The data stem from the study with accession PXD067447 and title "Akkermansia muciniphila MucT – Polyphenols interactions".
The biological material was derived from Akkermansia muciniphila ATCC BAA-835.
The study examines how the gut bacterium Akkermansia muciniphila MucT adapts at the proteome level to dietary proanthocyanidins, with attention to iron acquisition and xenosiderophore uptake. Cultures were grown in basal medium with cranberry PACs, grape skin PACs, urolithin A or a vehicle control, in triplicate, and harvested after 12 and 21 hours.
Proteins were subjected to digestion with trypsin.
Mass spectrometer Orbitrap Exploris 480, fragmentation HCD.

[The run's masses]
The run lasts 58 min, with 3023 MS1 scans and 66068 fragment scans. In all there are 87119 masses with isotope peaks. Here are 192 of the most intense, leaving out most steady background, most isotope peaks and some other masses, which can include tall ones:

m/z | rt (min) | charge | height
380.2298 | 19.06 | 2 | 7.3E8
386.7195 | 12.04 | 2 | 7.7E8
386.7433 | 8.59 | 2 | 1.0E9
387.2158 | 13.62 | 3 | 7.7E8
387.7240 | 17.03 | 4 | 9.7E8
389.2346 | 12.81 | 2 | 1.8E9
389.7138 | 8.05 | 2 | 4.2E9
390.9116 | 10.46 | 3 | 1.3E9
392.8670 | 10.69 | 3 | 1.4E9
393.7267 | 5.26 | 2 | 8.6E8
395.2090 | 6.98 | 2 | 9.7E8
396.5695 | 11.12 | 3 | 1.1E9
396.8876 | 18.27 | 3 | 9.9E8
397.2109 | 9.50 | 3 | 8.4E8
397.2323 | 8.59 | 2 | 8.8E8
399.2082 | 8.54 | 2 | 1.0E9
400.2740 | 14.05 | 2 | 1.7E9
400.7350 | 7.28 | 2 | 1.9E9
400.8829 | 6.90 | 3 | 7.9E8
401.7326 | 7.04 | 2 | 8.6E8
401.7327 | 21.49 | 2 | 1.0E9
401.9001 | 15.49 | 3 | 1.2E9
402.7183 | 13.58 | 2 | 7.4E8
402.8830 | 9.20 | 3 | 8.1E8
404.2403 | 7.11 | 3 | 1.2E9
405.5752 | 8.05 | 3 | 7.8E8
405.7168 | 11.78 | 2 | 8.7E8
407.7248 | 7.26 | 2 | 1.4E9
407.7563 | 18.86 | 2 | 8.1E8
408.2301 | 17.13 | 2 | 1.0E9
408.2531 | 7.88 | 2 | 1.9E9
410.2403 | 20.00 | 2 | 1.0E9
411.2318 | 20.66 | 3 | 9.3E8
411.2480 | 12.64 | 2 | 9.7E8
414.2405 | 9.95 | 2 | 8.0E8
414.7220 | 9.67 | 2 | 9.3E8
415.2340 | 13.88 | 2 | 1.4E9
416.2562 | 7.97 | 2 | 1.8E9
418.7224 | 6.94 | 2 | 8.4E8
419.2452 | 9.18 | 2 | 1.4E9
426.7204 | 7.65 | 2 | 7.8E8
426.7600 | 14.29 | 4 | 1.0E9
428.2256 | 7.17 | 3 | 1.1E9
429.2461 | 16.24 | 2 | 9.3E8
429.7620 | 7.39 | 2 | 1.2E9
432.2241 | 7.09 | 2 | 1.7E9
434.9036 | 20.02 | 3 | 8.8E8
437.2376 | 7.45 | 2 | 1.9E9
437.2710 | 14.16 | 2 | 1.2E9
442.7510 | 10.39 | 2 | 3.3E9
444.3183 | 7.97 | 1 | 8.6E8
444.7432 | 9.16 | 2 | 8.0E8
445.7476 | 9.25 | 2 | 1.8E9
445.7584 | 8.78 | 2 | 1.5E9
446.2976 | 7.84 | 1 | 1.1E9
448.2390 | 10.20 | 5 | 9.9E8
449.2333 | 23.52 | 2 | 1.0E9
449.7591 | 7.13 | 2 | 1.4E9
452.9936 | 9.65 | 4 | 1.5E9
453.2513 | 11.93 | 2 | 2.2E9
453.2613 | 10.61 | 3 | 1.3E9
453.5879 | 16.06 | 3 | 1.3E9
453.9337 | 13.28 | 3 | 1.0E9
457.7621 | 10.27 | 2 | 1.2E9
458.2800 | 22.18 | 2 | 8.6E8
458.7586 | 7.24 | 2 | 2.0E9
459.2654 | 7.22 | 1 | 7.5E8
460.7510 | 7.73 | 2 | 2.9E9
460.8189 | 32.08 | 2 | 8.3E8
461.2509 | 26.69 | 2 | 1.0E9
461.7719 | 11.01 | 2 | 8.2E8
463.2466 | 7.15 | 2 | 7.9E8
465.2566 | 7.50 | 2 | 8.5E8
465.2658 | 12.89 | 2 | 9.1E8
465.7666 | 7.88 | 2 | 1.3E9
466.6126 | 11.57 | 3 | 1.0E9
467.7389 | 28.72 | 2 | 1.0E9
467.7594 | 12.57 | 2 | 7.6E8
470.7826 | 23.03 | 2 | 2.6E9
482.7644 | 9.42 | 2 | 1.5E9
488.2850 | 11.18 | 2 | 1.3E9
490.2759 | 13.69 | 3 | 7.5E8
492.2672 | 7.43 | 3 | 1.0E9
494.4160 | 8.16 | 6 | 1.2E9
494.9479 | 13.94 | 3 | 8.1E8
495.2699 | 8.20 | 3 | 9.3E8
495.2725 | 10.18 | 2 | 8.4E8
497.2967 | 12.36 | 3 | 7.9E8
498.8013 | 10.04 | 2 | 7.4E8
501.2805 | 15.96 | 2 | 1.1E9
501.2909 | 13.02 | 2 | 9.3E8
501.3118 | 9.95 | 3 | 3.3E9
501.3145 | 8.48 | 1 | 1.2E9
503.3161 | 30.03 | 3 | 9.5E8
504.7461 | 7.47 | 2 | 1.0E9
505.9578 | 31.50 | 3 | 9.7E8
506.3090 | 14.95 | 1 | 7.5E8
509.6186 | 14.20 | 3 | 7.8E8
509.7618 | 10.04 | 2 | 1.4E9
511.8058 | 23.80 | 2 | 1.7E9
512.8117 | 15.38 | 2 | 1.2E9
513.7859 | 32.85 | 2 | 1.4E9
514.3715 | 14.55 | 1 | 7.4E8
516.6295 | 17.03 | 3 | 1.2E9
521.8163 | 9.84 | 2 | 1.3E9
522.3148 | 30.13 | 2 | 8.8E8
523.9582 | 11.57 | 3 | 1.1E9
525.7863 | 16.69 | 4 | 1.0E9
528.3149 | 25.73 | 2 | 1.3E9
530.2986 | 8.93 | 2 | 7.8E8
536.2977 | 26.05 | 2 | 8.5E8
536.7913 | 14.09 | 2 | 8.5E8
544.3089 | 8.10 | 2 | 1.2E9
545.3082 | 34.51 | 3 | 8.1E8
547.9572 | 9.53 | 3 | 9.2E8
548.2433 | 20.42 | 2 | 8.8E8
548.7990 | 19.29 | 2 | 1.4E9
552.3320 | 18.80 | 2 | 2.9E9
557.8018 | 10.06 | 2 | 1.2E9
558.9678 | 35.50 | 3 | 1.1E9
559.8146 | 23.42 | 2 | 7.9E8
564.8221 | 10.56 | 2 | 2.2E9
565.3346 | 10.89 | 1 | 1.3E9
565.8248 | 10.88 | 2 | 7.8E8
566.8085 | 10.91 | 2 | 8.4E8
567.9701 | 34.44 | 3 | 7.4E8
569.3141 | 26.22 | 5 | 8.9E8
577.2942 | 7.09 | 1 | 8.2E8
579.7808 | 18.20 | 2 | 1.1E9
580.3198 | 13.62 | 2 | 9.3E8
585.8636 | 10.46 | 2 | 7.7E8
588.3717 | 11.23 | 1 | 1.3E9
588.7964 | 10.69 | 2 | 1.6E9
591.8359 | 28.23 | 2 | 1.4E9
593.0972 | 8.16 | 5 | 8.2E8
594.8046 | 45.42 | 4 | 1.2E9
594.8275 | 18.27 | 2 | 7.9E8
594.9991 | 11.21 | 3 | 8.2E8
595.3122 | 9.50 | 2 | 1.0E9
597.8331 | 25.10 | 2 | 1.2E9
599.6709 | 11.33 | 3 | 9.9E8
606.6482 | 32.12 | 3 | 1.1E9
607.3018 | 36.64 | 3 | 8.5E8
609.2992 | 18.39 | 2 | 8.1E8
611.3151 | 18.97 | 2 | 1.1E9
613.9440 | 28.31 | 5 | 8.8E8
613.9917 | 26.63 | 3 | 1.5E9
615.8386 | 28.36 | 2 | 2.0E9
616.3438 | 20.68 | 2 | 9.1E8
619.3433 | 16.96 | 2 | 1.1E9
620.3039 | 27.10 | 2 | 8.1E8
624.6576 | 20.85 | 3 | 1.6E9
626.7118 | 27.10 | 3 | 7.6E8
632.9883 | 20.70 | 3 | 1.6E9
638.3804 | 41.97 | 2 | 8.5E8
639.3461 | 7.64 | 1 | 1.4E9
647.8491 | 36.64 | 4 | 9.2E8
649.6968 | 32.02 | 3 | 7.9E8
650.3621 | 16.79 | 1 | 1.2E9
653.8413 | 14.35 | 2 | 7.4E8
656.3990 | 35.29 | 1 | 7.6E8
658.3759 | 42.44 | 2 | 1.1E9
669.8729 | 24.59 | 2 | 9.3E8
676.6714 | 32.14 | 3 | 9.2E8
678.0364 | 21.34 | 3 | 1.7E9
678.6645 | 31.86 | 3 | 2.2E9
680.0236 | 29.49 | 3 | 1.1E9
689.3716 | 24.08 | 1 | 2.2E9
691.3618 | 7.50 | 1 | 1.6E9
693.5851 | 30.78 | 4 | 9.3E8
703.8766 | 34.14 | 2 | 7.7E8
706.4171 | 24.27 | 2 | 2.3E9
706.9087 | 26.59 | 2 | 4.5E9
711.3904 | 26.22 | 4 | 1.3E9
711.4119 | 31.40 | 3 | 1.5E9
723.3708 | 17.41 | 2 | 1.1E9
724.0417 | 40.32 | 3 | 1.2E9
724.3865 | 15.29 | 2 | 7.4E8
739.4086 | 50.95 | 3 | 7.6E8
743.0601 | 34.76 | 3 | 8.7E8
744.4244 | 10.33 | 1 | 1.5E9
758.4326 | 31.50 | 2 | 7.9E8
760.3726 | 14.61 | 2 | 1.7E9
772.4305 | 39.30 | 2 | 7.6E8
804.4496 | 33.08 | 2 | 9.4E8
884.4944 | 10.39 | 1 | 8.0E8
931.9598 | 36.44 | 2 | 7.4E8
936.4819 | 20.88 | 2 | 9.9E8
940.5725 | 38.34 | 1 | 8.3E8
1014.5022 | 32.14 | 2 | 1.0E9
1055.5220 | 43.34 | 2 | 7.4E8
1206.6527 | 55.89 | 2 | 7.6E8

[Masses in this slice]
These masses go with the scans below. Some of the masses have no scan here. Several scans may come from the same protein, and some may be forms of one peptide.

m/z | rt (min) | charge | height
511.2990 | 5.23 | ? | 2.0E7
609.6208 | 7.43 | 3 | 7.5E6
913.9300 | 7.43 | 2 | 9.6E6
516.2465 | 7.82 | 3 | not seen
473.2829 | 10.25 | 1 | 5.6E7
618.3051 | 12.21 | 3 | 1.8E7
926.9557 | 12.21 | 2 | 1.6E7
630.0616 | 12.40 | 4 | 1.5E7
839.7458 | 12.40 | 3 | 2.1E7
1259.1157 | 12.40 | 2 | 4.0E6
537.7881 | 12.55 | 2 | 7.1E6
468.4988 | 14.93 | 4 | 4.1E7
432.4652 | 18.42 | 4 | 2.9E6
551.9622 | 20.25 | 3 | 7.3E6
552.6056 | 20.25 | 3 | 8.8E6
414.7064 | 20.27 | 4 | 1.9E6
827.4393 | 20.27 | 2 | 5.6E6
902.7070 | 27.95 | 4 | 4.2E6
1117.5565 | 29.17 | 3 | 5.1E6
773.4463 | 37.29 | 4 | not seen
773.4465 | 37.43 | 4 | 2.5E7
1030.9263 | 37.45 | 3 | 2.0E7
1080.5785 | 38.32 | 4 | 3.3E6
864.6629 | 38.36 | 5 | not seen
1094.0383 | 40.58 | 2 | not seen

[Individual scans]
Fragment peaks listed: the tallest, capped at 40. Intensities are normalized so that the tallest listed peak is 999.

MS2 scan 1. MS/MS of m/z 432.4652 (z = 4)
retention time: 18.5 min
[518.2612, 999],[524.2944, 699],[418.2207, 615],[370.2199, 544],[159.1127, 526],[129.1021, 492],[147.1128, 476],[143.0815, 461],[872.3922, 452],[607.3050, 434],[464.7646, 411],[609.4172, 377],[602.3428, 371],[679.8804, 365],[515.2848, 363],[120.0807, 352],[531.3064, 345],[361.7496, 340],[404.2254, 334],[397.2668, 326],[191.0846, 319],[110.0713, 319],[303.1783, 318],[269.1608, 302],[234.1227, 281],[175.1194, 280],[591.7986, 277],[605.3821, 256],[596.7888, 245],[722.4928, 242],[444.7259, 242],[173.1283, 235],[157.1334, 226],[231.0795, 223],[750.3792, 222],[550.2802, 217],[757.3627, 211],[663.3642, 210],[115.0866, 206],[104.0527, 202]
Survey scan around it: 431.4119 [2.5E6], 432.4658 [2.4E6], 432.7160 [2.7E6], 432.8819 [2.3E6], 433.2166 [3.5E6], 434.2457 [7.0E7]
Putative IDs:
1) VRNPGLSMDC[+71.0371]ADHLK (35%)
2) another sequence or form (65%)
Labelled peaks:
b5+	524.2944
b3+	370.2199
y1-H2O+	129.1021
y1+	147.1128
y7+	872.3922
b2-NH3++	120.0807
imm. H	110.0713
y6+	757.3627
imm. M	104.0527

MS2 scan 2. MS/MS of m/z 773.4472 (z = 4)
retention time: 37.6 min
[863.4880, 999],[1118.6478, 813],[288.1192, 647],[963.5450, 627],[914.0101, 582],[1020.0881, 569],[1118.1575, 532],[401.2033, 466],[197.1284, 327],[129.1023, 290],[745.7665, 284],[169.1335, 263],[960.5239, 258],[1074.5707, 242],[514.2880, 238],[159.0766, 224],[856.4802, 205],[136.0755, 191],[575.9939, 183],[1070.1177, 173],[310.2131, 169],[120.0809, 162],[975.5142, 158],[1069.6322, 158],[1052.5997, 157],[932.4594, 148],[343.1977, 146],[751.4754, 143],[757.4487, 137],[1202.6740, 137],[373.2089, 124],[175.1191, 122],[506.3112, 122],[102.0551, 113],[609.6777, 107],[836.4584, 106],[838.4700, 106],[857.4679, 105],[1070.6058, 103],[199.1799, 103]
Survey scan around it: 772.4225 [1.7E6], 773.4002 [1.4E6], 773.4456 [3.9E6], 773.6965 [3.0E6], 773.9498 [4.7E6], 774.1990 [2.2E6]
Putative IDs:
1) TGEIILTGAPVIVTPDVIVKNPNKDAFIR (98%)
Labelled peaks:
b3+	288.1192
y17++	963.5450
y16++	914.0101
y18++	1020.0881
y20++	1118.1575
b4+	401.2033
int PV	197.1284
y20+++	745.7665
int PV-CO	169.1335
y8+	960.5239
y9+	1074.5707
b5+	514.2880
b2+	159.0766
b9+	856.4802
y15+++	575.9939
int PVI	310.2131
imm. F	120.0809
b11+	1052.5997
int LTGA	343.1977
y13++	757.4487
y10+	1202.6740
a4+	373.2089
y1+	175.1191
y4+	506.3112
imm. E	102.0551
y16+++	609.6777
b9-H2O+	838.4700

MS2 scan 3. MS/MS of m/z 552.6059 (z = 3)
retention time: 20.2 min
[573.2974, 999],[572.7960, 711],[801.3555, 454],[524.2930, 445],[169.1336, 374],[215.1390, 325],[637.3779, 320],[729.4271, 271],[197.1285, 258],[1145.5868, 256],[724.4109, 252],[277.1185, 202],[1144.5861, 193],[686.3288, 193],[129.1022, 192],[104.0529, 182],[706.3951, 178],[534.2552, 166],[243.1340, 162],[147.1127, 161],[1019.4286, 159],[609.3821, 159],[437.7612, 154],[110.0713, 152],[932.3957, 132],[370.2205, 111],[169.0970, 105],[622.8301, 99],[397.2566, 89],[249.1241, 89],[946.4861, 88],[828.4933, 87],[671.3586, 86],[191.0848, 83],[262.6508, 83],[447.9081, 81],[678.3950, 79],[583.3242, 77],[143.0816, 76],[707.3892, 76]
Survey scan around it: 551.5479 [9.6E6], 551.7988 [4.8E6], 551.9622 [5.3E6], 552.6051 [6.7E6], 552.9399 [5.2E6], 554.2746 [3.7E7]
Putative IDs:
1) VRNPGLSMDCADHLK (99%)
Labelled peaks:
y7+	801.3555
b5+	524.2930
b6+	637.3779
b7+	724.4109
y6+	686.3288
y1-H2O+	129.1022
imm. M	104.0529
b7-H2O+	706.3951
y1+	147.1127
y9+	1019.4286
a6+	609.3821
imm. H	110.0713
y8+	932.3957
b3+	370.2205
y3+	397.2566
b5++	262.6508
y5+	583.3242
b7-NH3+	707.3892

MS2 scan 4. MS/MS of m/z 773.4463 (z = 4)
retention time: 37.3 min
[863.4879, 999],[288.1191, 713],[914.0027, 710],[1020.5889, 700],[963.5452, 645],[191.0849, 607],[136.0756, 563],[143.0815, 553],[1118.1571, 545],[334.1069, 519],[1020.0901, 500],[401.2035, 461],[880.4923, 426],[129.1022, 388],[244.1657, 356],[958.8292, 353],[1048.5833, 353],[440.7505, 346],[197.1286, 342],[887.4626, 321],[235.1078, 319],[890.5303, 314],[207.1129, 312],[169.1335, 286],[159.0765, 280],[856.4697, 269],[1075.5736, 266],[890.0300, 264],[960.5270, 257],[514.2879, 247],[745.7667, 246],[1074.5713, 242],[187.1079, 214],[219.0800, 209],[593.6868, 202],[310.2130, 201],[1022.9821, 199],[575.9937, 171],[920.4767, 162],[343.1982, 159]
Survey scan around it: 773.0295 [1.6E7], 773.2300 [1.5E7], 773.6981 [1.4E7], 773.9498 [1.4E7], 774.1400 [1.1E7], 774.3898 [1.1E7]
The same precursor as scan 2 and at about the same time. Recurring here: that scan's y8+, y9+, y15+++, y16++, y17++, y18++, y20++ and y20+++.
Putative IDs:
1) TGEIILTGAPVIVTPDVIVKNPNKDAFIR (90%)
Labelled peaks:
b3+	288.1191
y16++	914.0027
y18++ isotope	1020.5889
y17++	963.5452
y20++	1118.1571
y18++	1020.0901
b4+	401.2035
int PV	197.1286
int PV-CO	169.1335
b2+	159.0765
y9+ isotope	1075.5736
y8+	960.5270
b5+	514.2879
y20+++	745.7667
y9+	1074.5713
int PVI	310.2130
y15+++	575.9937
int LTGA	343.1982

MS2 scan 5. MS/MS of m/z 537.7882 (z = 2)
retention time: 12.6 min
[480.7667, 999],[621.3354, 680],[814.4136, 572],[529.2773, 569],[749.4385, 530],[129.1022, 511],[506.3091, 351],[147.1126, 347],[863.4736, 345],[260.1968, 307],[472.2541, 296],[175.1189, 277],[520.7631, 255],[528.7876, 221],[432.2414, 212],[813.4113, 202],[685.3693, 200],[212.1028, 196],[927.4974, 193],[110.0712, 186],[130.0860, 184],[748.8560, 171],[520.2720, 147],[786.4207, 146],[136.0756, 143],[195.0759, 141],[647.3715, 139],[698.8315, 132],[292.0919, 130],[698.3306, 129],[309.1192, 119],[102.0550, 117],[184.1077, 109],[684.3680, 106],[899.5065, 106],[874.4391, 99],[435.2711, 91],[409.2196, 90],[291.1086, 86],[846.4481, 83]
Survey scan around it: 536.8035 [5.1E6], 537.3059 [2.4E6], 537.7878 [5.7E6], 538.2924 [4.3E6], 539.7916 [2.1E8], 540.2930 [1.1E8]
Putative IDs:
1) NPNKDAFIR (99%)
Labelled peaks:
y8++	480.7667
y5+	621.3354
parent-NH3++	529.2773
y4+	506.3091
y7+	863.4736
y8-NH3++	472.2541
y1+	175.1189
parent-H2O++	528.7876
y7++	432.2414
b2+	212.1028
b2-NH3+	195.0759
b3-NH3+	309.1192
a2+	184.1077
y3+	435.2711
y7-NH3+	846.4481

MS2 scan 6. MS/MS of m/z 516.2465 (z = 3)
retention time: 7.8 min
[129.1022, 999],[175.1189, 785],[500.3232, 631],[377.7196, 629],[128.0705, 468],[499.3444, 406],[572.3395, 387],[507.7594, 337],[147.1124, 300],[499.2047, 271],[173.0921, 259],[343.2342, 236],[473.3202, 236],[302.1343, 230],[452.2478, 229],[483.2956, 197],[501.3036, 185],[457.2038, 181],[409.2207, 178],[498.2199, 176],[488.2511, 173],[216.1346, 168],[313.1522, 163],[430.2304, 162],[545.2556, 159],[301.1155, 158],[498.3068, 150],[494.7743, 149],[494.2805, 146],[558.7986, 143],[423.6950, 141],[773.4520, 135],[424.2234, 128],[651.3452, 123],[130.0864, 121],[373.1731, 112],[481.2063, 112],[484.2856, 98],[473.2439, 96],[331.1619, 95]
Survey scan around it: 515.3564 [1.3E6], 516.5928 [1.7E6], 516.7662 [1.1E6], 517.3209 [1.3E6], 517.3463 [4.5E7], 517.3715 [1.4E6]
Putative IDs: none found

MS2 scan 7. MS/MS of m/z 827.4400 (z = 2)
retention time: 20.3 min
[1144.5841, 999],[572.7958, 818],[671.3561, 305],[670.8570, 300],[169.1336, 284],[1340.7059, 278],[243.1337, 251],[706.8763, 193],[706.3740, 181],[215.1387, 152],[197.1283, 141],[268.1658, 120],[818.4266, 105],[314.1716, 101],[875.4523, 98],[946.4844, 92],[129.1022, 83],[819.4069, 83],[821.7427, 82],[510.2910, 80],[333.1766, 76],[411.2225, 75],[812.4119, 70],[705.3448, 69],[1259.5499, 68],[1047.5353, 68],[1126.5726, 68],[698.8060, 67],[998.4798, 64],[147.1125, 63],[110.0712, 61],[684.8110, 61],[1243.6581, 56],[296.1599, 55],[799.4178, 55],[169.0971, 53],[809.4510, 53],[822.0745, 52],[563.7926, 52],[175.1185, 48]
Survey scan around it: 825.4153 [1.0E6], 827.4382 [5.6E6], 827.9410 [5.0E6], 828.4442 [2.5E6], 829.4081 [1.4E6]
Putative IDs:
1) ELAPVPTAGLKEDGEK (99%)
Labelled peaks:
y11+	1144.5841
y11++	572.7958
y13++ isotope	671.3561
y13++	670.8570
int PV-CO	169.1336
y13+	1340.7059
b2+	243.1337
y14++ isotope	706.8763
y14++	706.3740
a2+	215.1387
int PV	197.1283
int APV	268.1658
y7+	818.4266
b3+	314.1716
y8+	875.4523
y9+	946.4844
y1-H2O+	129.1022
b5+	510.2910
y3+	333.1766
b4+	411.2225
y6+	705.3448
y10+	1047.5353
y11-H2O+	1126.5726
y1+	147.1125
y12+	1243.6581
b3-H2O+	296.1599
int AP	169.0971
y11-H2O++	563.7926

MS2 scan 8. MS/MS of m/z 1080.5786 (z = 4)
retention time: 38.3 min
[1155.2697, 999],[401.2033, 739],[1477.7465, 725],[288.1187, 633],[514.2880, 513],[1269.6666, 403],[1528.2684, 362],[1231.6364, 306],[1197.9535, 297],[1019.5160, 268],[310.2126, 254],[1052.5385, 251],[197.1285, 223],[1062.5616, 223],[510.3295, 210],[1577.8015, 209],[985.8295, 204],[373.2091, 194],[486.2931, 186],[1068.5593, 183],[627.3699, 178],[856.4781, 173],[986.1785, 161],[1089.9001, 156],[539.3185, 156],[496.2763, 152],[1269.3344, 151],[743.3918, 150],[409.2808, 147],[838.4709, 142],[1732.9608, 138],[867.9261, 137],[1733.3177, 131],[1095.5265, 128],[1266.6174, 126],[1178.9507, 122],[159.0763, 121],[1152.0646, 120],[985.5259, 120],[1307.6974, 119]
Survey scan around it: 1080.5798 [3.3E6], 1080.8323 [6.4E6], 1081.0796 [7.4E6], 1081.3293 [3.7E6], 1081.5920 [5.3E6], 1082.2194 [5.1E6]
Relative to scan 2, this peptide measures about 1228.53 Da heavier. Recurring here: that scan's b2+, b3+, b4+, b5+ and b9+. Moved by the same mass, divided by the ion's charge: that scan's y16++ to 1528.2684 (y27++ here), y17++ to 1577.8015 (y28++ here), y20+++ to 1155.2697 (y31+++ here).
Putative IDs:
1) TGEIILTGAPVIVTPDVIVKNPNKDAFIRVYSNGNMYGSR (90%)
Labelled peaks:
y31+++	1155.2697
b4+	401.2033
y26++	1477.7465
b3+	288.1187
b5+	514.2880
y35+++ isotope	1269.6666
y27++	1528.2684
y34+++	1231.6364
y33+++	1197.9535
int PVI	310.2126
int PV	197.1285
int PVIVT	510.3295
y28++	1577.8015
a4+	373.2091
a5+	486.2931
b6+	627.3699
b9+	856.4781
y29+++	1089.9001
b5-H2O+	496.2763
y35+++	1269.3344
int PVIV	409.2808
b9-H2O+	838.4709
y15++	867.9261
y32+++	1178.9507
b2+	159.0763
y20++	1152.0646

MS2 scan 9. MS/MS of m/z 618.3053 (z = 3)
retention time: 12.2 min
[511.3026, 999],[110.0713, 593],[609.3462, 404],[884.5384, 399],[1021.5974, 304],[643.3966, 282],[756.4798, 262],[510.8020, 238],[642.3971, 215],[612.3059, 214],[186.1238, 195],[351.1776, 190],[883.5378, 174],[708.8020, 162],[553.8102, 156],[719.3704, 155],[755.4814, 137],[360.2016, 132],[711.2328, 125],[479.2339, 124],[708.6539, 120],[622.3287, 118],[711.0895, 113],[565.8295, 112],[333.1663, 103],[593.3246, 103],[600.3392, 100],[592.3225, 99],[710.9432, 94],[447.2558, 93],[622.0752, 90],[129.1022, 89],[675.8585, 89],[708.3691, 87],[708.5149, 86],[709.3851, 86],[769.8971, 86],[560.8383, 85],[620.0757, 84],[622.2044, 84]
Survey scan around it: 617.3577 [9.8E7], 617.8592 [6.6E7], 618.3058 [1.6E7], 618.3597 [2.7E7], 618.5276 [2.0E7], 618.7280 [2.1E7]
Putative IDs:
1) QGETSNAQAEKITYNAK (90%)
Labelled peaks:
parent-H2O+++	612.3059
y13++	719.3704
y1-H2O+	129.1022
y12++	675.8585
y6+	709.3851
y14++	769.8971
Likely co-fragmented peptide: NVHQIPRLEK, 2+, precursor 617.36. Ions: b3+ 351.1776, b4+ 479.2339, b5+ 592.3225, y5+ 642.3971, y6+ 755.4814, y7+ 883.5378

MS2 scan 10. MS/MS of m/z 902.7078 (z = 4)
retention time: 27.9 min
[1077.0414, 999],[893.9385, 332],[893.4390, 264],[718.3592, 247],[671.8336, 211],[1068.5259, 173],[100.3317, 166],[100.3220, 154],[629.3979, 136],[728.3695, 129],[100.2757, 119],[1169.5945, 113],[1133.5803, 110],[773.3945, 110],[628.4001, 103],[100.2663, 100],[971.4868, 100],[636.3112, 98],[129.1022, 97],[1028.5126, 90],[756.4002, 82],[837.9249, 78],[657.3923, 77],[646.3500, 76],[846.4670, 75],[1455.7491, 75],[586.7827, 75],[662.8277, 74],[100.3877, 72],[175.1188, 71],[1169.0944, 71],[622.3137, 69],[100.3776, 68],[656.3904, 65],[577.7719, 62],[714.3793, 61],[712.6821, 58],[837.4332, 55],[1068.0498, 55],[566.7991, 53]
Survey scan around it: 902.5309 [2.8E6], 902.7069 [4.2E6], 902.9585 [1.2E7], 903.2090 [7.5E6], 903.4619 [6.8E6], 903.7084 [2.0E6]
Putative IDs:
1) EKGKEENQTQVALPNGGNFDYNSIKTVAASGNVK (60%)
2) another sequence or form (40%)
Labelled peaks:
y21++	1077.0414
y21+++	718.3592
b12++	671.8336
y21-NH3++	1068.5259
b13++	728.3695
y23++ isotope	1169.5945
y22++	1133.5803
y19++	971.4868
b11++	636.3112
y1-H2O+	129.1022
y20++	1028.5126
y7+	646.3500
y9+	846.4670
b13+	1455.7491
b10++	586.7827
b12-H2O++	662.8277
y23++	1169.0944
b10-H2O++	577.7719
y21-H2O++	1068.0498

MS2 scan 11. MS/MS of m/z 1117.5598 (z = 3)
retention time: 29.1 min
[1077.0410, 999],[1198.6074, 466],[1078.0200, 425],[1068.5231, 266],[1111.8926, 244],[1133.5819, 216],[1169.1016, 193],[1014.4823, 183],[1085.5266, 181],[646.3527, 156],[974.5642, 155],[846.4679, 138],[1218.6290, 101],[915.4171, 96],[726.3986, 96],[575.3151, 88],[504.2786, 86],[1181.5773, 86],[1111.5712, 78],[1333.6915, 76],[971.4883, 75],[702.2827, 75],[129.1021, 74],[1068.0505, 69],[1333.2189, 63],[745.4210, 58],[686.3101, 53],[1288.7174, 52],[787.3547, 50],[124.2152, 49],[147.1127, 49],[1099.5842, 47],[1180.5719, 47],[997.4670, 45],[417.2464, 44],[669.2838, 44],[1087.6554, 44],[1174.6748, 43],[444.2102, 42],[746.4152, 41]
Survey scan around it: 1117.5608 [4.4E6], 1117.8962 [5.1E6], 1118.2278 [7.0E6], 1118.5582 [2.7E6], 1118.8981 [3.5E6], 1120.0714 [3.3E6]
Putative IDs:
1) GKEENQTQVALPNGGNFDYNSIKTVAASGNVK (99%)
Labelled peaks:
y21++	1077.0410
b11+	1198.6074
y21-NH3++	1068.5231
parent-NH3+++	1111.8926
y22++	1133.5819
y23++	1169.1016
b9+	1014.4823
b10+	1085.5266
y7+	646.3527
y10+	974.5642
y9+	846.4679
y24++	1218.6290
b8+	915.4171
y14++	726.3986
y6+	575.3151
y5+	504.2786
b11-NH3+	1181.5773
y19++	971.4883
y1-H2O+	129.1021
y8+	745.4210
b6+	686.3101
y13+	1288.7174
b7+	787.3547
y1+	147.1127
b9-NH3+	997.4670
y4+	417.2464
b6-NH3+	669.2838
y11+	1087.6554
y12+	1174.6748
b4+	444.2102

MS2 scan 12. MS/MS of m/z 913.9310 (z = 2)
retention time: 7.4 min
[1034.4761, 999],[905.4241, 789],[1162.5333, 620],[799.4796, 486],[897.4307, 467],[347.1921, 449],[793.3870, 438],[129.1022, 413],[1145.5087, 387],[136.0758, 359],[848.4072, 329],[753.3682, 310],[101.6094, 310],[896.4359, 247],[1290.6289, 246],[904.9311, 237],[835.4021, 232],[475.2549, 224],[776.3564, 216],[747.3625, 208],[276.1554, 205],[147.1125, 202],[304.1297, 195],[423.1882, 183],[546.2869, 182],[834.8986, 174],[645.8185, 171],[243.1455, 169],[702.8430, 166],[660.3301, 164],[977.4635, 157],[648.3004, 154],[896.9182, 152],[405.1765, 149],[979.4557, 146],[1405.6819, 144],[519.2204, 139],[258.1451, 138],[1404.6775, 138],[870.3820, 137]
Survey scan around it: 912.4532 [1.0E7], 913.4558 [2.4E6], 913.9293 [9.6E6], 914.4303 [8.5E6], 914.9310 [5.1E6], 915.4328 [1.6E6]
Putative IDs:
1) ASYTNKQGETSNAQAEK (99%)
Labelled peaks:
y10+	1034.4761
parent-NH3++	905.4241
y11+	1162.5333
y3+	347.1921
b7+	793.3870
y1-H2O+	129.1022
y11-NH3+	1145.5087
imm. Y	136.0758
y8+	848.4072
y14++	753.3682
y12+	1290.6289
parent-H2O++	904.9311
y15++ isotope	835.4021
y4+	475.2549
b15++	776.3564
y7+	747.3625
y2+	276.1554
y1+	147.1125
b3-H2O+	304.1297
b4+	423.1882
y5+	546.2869
y15++	834.8986
y12++	645.8185
int NK	243.1455
y13++	702.8430
y6+	660.3301
y9+	977.4635
b6-NH3+	648.3004
b4-H2O+	405.1765
b9+	979.4557
y13+ isotope	1405.6819
b5-H2O+	519.2204
y2-H2O+	258.1451
y13+	1404.6775

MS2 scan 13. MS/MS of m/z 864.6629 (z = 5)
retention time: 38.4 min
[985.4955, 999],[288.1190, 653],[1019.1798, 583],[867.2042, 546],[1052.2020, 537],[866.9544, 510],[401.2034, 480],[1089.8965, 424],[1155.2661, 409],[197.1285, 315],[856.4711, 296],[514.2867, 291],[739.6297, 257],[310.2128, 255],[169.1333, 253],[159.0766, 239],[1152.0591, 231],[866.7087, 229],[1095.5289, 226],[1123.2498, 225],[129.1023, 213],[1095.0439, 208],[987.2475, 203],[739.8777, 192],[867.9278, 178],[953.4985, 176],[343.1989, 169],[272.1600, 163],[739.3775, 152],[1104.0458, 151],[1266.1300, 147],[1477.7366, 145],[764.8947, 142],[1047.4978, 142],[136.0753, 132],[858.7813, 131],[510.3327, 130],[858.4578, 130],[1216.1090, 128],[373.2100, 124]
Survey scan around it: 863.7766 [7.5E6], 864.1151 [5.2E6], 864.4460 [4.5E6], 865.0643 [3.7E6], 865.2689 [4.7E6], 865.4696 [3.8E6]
The same neutral mass as scan 8, at another charge and at about the same time. Shared peaks include that scan's b4+, b5+, b9+, y15++, y20++, y26++, y29+++ and y31+++.
Putative IDs:
1) TGEIILTGAPVIVTPDVIVKNPNKDAFIRVYSNGNMYGSR (90%)
Labelled peaks:
y26+++	985.4955
b3+	288.1190
y27+++	1019.1798
y28+++	1052.2020
b4+	401.2034
y29+++	1089.8965
y31+++	1155.2661
int PV	197.1285
b9+	856.4711
b5+	514.2867
int PVI	310.2128
int PV-CO	169.1333
b2+	159.0766
y20++	1152.0591
y19++	1095.0439
y15++	867.9278
int LTGA	343.1989
int LTG	272.1600
y26++	1477.7366
imm. Y	136.0753
y21++	1216.1090
a4+	373.2100

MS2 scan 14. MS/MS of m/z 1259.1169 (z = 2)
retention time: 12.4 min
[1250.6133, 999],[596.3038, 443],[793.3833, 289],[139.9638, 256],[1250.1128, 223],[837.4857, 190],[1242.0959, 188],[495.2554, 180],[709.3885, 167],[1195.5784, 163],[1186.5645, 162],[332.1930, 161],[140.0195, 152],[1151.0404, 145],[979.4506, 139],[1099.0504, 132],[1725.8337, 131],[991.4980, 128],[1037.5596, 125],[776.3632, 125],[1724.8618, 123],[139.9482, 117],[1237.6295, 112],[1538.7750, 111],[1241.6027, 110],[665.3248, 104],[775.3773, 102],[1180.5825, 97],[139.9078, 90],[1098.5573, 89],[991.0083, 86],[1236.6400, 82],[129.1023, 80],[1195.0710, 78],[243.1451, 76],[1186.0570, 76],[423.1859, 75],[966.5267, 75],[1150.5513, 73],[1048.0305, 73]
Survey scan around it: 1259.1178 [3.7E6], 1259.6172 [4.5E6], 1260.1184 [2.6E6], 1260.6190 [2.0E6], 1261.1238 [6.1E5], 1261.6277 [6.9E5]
Against scan 12, the neutral mass is about 690.37 Da heavier. Recurring here: that scan's b4+, b7+, b9+ and b15++. Shifted by that mass: scan 12's y1+ to 837.4857 (y7+ here), y2+ to 966.5267 (y8+ here), y3+ to 1037.5596 (y9+ here), y5+ to 1236.6400 (y11+ here), y8+ to 1538.7750 (y14+ here).
Putative IDs:
1) ASYTNKQGETSNAQAEKITYNAK (99%)
Labelled peaks:
parent-NH3++	1250.6133
y5+	596.3038
b7+	793.3833
parent-H2O++	1250.1128
y7+	837.4857
y4+	495.2554
y6+	709.3885
b22++ isotope	1186.5645
y3+	332.1930
b9+	979.4506
y20++ isotope	1099.0504
y9+	1037.5596
b15++	776.3632
y16+	1724.8618
y14+	1538.7750
b6+	665.3248
b7-H2O+	775.3773
y20++	1098.5573
y18++	991.0083
y11+	1236.6400
y1-H2O+	129.1023
int NK	243.1451
b22++	1186.0570
b4+	423.1859
y8+	966.5267
b21++	1150.5513
y19++	1048.0305

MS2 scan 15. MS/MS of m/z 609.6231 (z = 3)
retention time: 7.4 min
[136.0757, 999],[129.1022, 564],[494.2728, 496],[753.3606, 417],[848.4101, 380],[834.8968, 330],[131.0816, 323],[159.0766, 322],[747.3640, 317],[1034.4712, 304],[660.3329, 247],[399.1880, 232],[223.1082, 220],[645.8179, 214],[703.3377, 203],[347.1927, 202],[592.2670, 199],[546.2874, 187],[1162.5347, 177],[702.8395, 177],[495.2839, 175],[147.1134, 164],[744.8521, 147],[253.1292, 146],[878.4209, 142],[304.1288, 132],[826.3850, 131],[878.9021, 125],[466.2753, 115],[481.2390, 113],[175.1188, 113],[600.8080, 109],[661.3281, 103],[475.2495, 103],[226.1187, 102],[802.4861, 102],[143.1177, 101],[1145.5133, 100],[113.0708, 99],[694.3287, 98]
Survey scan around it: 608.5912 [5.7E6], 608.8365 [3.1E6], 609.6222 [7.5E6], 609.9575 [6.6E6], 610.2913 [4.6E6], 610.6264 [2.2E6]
Same neutral mass as scan 12, at another charge and at about the same time. Shared peaks include scan 12's y7+, y8+, y10+, y11+, y12++, y13++, y14++ and y15++.
Putative IDs:
1) ASYTNKQGETSNAQAEK (99%)
Labelled peaks:
imm. Y	136.0757
y1-H2O+	129.1022
y14++	753.3606
y8+	848.4101
y15++	834.8968
a2+	131.0816
b2+	159.0766
y7+	747.3640
y10+	1034.4712
y6+	660.3329
y12++	645.8179
y13++ isotope	703.3377
y3+	347.1927
y5+	546.2874
y11+	1162.5347
y13++	702.8395
y1+	147.1134
y14-NH3++	744.8521
y16++	878.4209
b3-H2O+	304.1288
y15-NH3++	826.3850
y4+	475.2495
y11-NH3+	1145.5133
y13-NH3++	694.3287

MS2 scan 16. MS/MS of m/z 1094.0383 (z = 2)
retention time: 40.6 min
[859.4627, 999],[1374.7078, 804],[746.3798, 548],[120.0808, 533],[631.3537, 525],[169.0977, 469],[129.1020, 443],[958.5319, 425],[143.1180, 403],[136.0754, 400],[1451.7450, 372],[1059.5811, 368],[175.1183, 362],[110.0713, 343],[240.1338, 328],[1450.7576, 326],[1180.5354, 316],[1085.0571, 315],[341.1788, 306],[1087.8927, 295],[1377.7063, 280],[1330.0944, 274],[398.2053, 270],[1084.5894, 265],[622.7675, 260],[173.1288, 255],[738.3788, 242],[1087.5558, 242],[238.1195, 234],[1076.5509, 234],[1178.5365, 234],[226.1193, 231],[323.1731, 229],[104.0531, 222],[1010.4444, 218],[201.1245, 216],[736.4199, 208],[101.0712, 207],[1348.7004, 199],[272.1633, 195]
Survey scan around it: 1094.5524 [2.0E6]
Putative IDs: unidentified

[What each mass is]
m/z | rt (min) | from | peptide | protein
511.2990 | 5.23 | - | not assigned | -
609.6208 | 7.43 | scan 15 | ASYTNKQGETSNAQAEK | Organic solvent tolerance-like N-terminal domain-containing protein (B2UPY0)
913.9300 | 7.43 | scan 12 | ASYTNKQGETSNAQAEK | Organic solvent tolerance-like N-terminal domain-containing protein (B2UPY0)
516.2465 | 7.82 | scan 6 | not assigned | -
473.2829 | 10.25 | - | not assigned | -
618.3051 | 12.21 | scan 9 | QGETSNAQAEKITYNAK | Organic solvent tolerance-like N-terminal domain-containing protein (B2UPY0)
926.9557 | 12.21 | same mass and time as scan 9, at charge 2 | QGETSNAQAEKITYNAK | Organic solvent tolerance-like N-terminal domain-containing protein (B2UPY0)
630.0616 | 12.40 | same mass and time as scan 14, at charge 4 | ASYTNKQGETSNAQAEKITYNAK | Organic solvent tolerance-like N-terminal domain-containing protein (B2UPY0)
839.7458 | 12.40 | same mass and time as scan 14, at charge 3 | ASYTNKQGETSNAQAEKITYNAK | Organic solvent tolerance-like N-terminal domain-containing protein (B2UPY0)
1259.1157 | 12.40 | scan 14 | ASYTNKQGETSNAQAEKITYNAK | Organic solvent tolerance-like N-terminal domain-containing protein (B2UPY0)
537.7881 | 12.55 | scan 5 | NPNKDAFIR | Organic solvent tolerance-like N-terminal domain-containing protein (B2UPY0)
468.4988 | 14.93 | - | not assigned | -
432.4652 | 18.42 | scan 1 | VRNPGLSMDC[+71.0371]ADHLK (only a guess) | Organic solvent tolerance-like N-terminal domain-containing protein (B2UPY0), if the peptide is right
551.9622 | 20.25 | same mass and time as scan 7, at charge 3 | ELAPVPTAGLKEDGEK | Organic solvent tolerance-like N-terminal domain-containing protein (B2UPY0)
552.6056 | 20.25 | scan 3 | VRNPGLSMDCADHLK | Organic solvent tolerance-like N-terminal domain-containing protein (B2UPY0)
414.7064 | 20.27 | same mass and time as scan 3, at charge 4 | VRNPGLSMDCADHLK | Organic solvent tolerance-like N-terminal domain-containing protein (B2UPY0)
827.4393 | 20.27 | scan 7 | ELAPVPTAGLKEDGEK | Organic solvent tolerance-like N-terminal domain-containing protein (B2UPY0)
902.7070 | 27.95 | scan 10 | EKGKEENQTQVALPNGGNFDYNSIKTVAASGNVK (uncertain) | Organic solvent tolerance-like N-terminal domain-containing protein (B2UPY0), if the peptide is right
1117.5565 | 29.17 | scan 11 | GKEENQTQVALPNGGNFDYNSIKTVAASGNVK | Organic solvent tolerance-like N-terminal domain-containing protein (B2UPY0)
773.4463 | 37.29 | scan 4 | TGEIILTGAPVIVTPDVIVKNPNKDAFIR | Organic solvent tolerance-like N-terminal domain-containing protein (B2UPY0)
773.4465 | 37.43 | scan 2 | TGEIILTGAPVIVTPDVIVKNPNKDAFIR | Organic solvent tolerance-like N-terminal domain-containing protein (B2UPY0)
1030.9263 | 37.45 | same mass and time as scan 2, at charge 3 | TGEIILTGAPVIVTPDVIVKNPNKDAFIR | Organic solvent tolerance-like N-terminal domain-containing protein (B2UPY0)
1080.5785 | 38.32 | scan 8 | TGEIILTGAPVIVTPDVIVKNPNKDAFIRVYSNGNMYGSR | Organic solvent tolerance-like N-terminal domain-containing protein (B2UPY0)
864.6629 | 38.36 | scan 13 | TGEIILTGAPVIVTPDVIVKNPNKDAFIRVYSNGNMYGSR | Organic solvent tolerance-like N-terminal domain-containing protein (B2UPY0)
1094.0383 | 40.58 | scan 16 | not assigned | -

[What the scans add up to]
- Scans 2, 3, 4, 5, 7, 8, 9, 11, 12, 13, 14 and 15: 9 peptides of Organic solvent tolerance-like N-terminal domain-containing protein (Amuc_0678, B2UPY0). These scans cover residues 64-79, 163-177 and 200-294 of its 319 residues. Scans 1 and 10 may belong here too.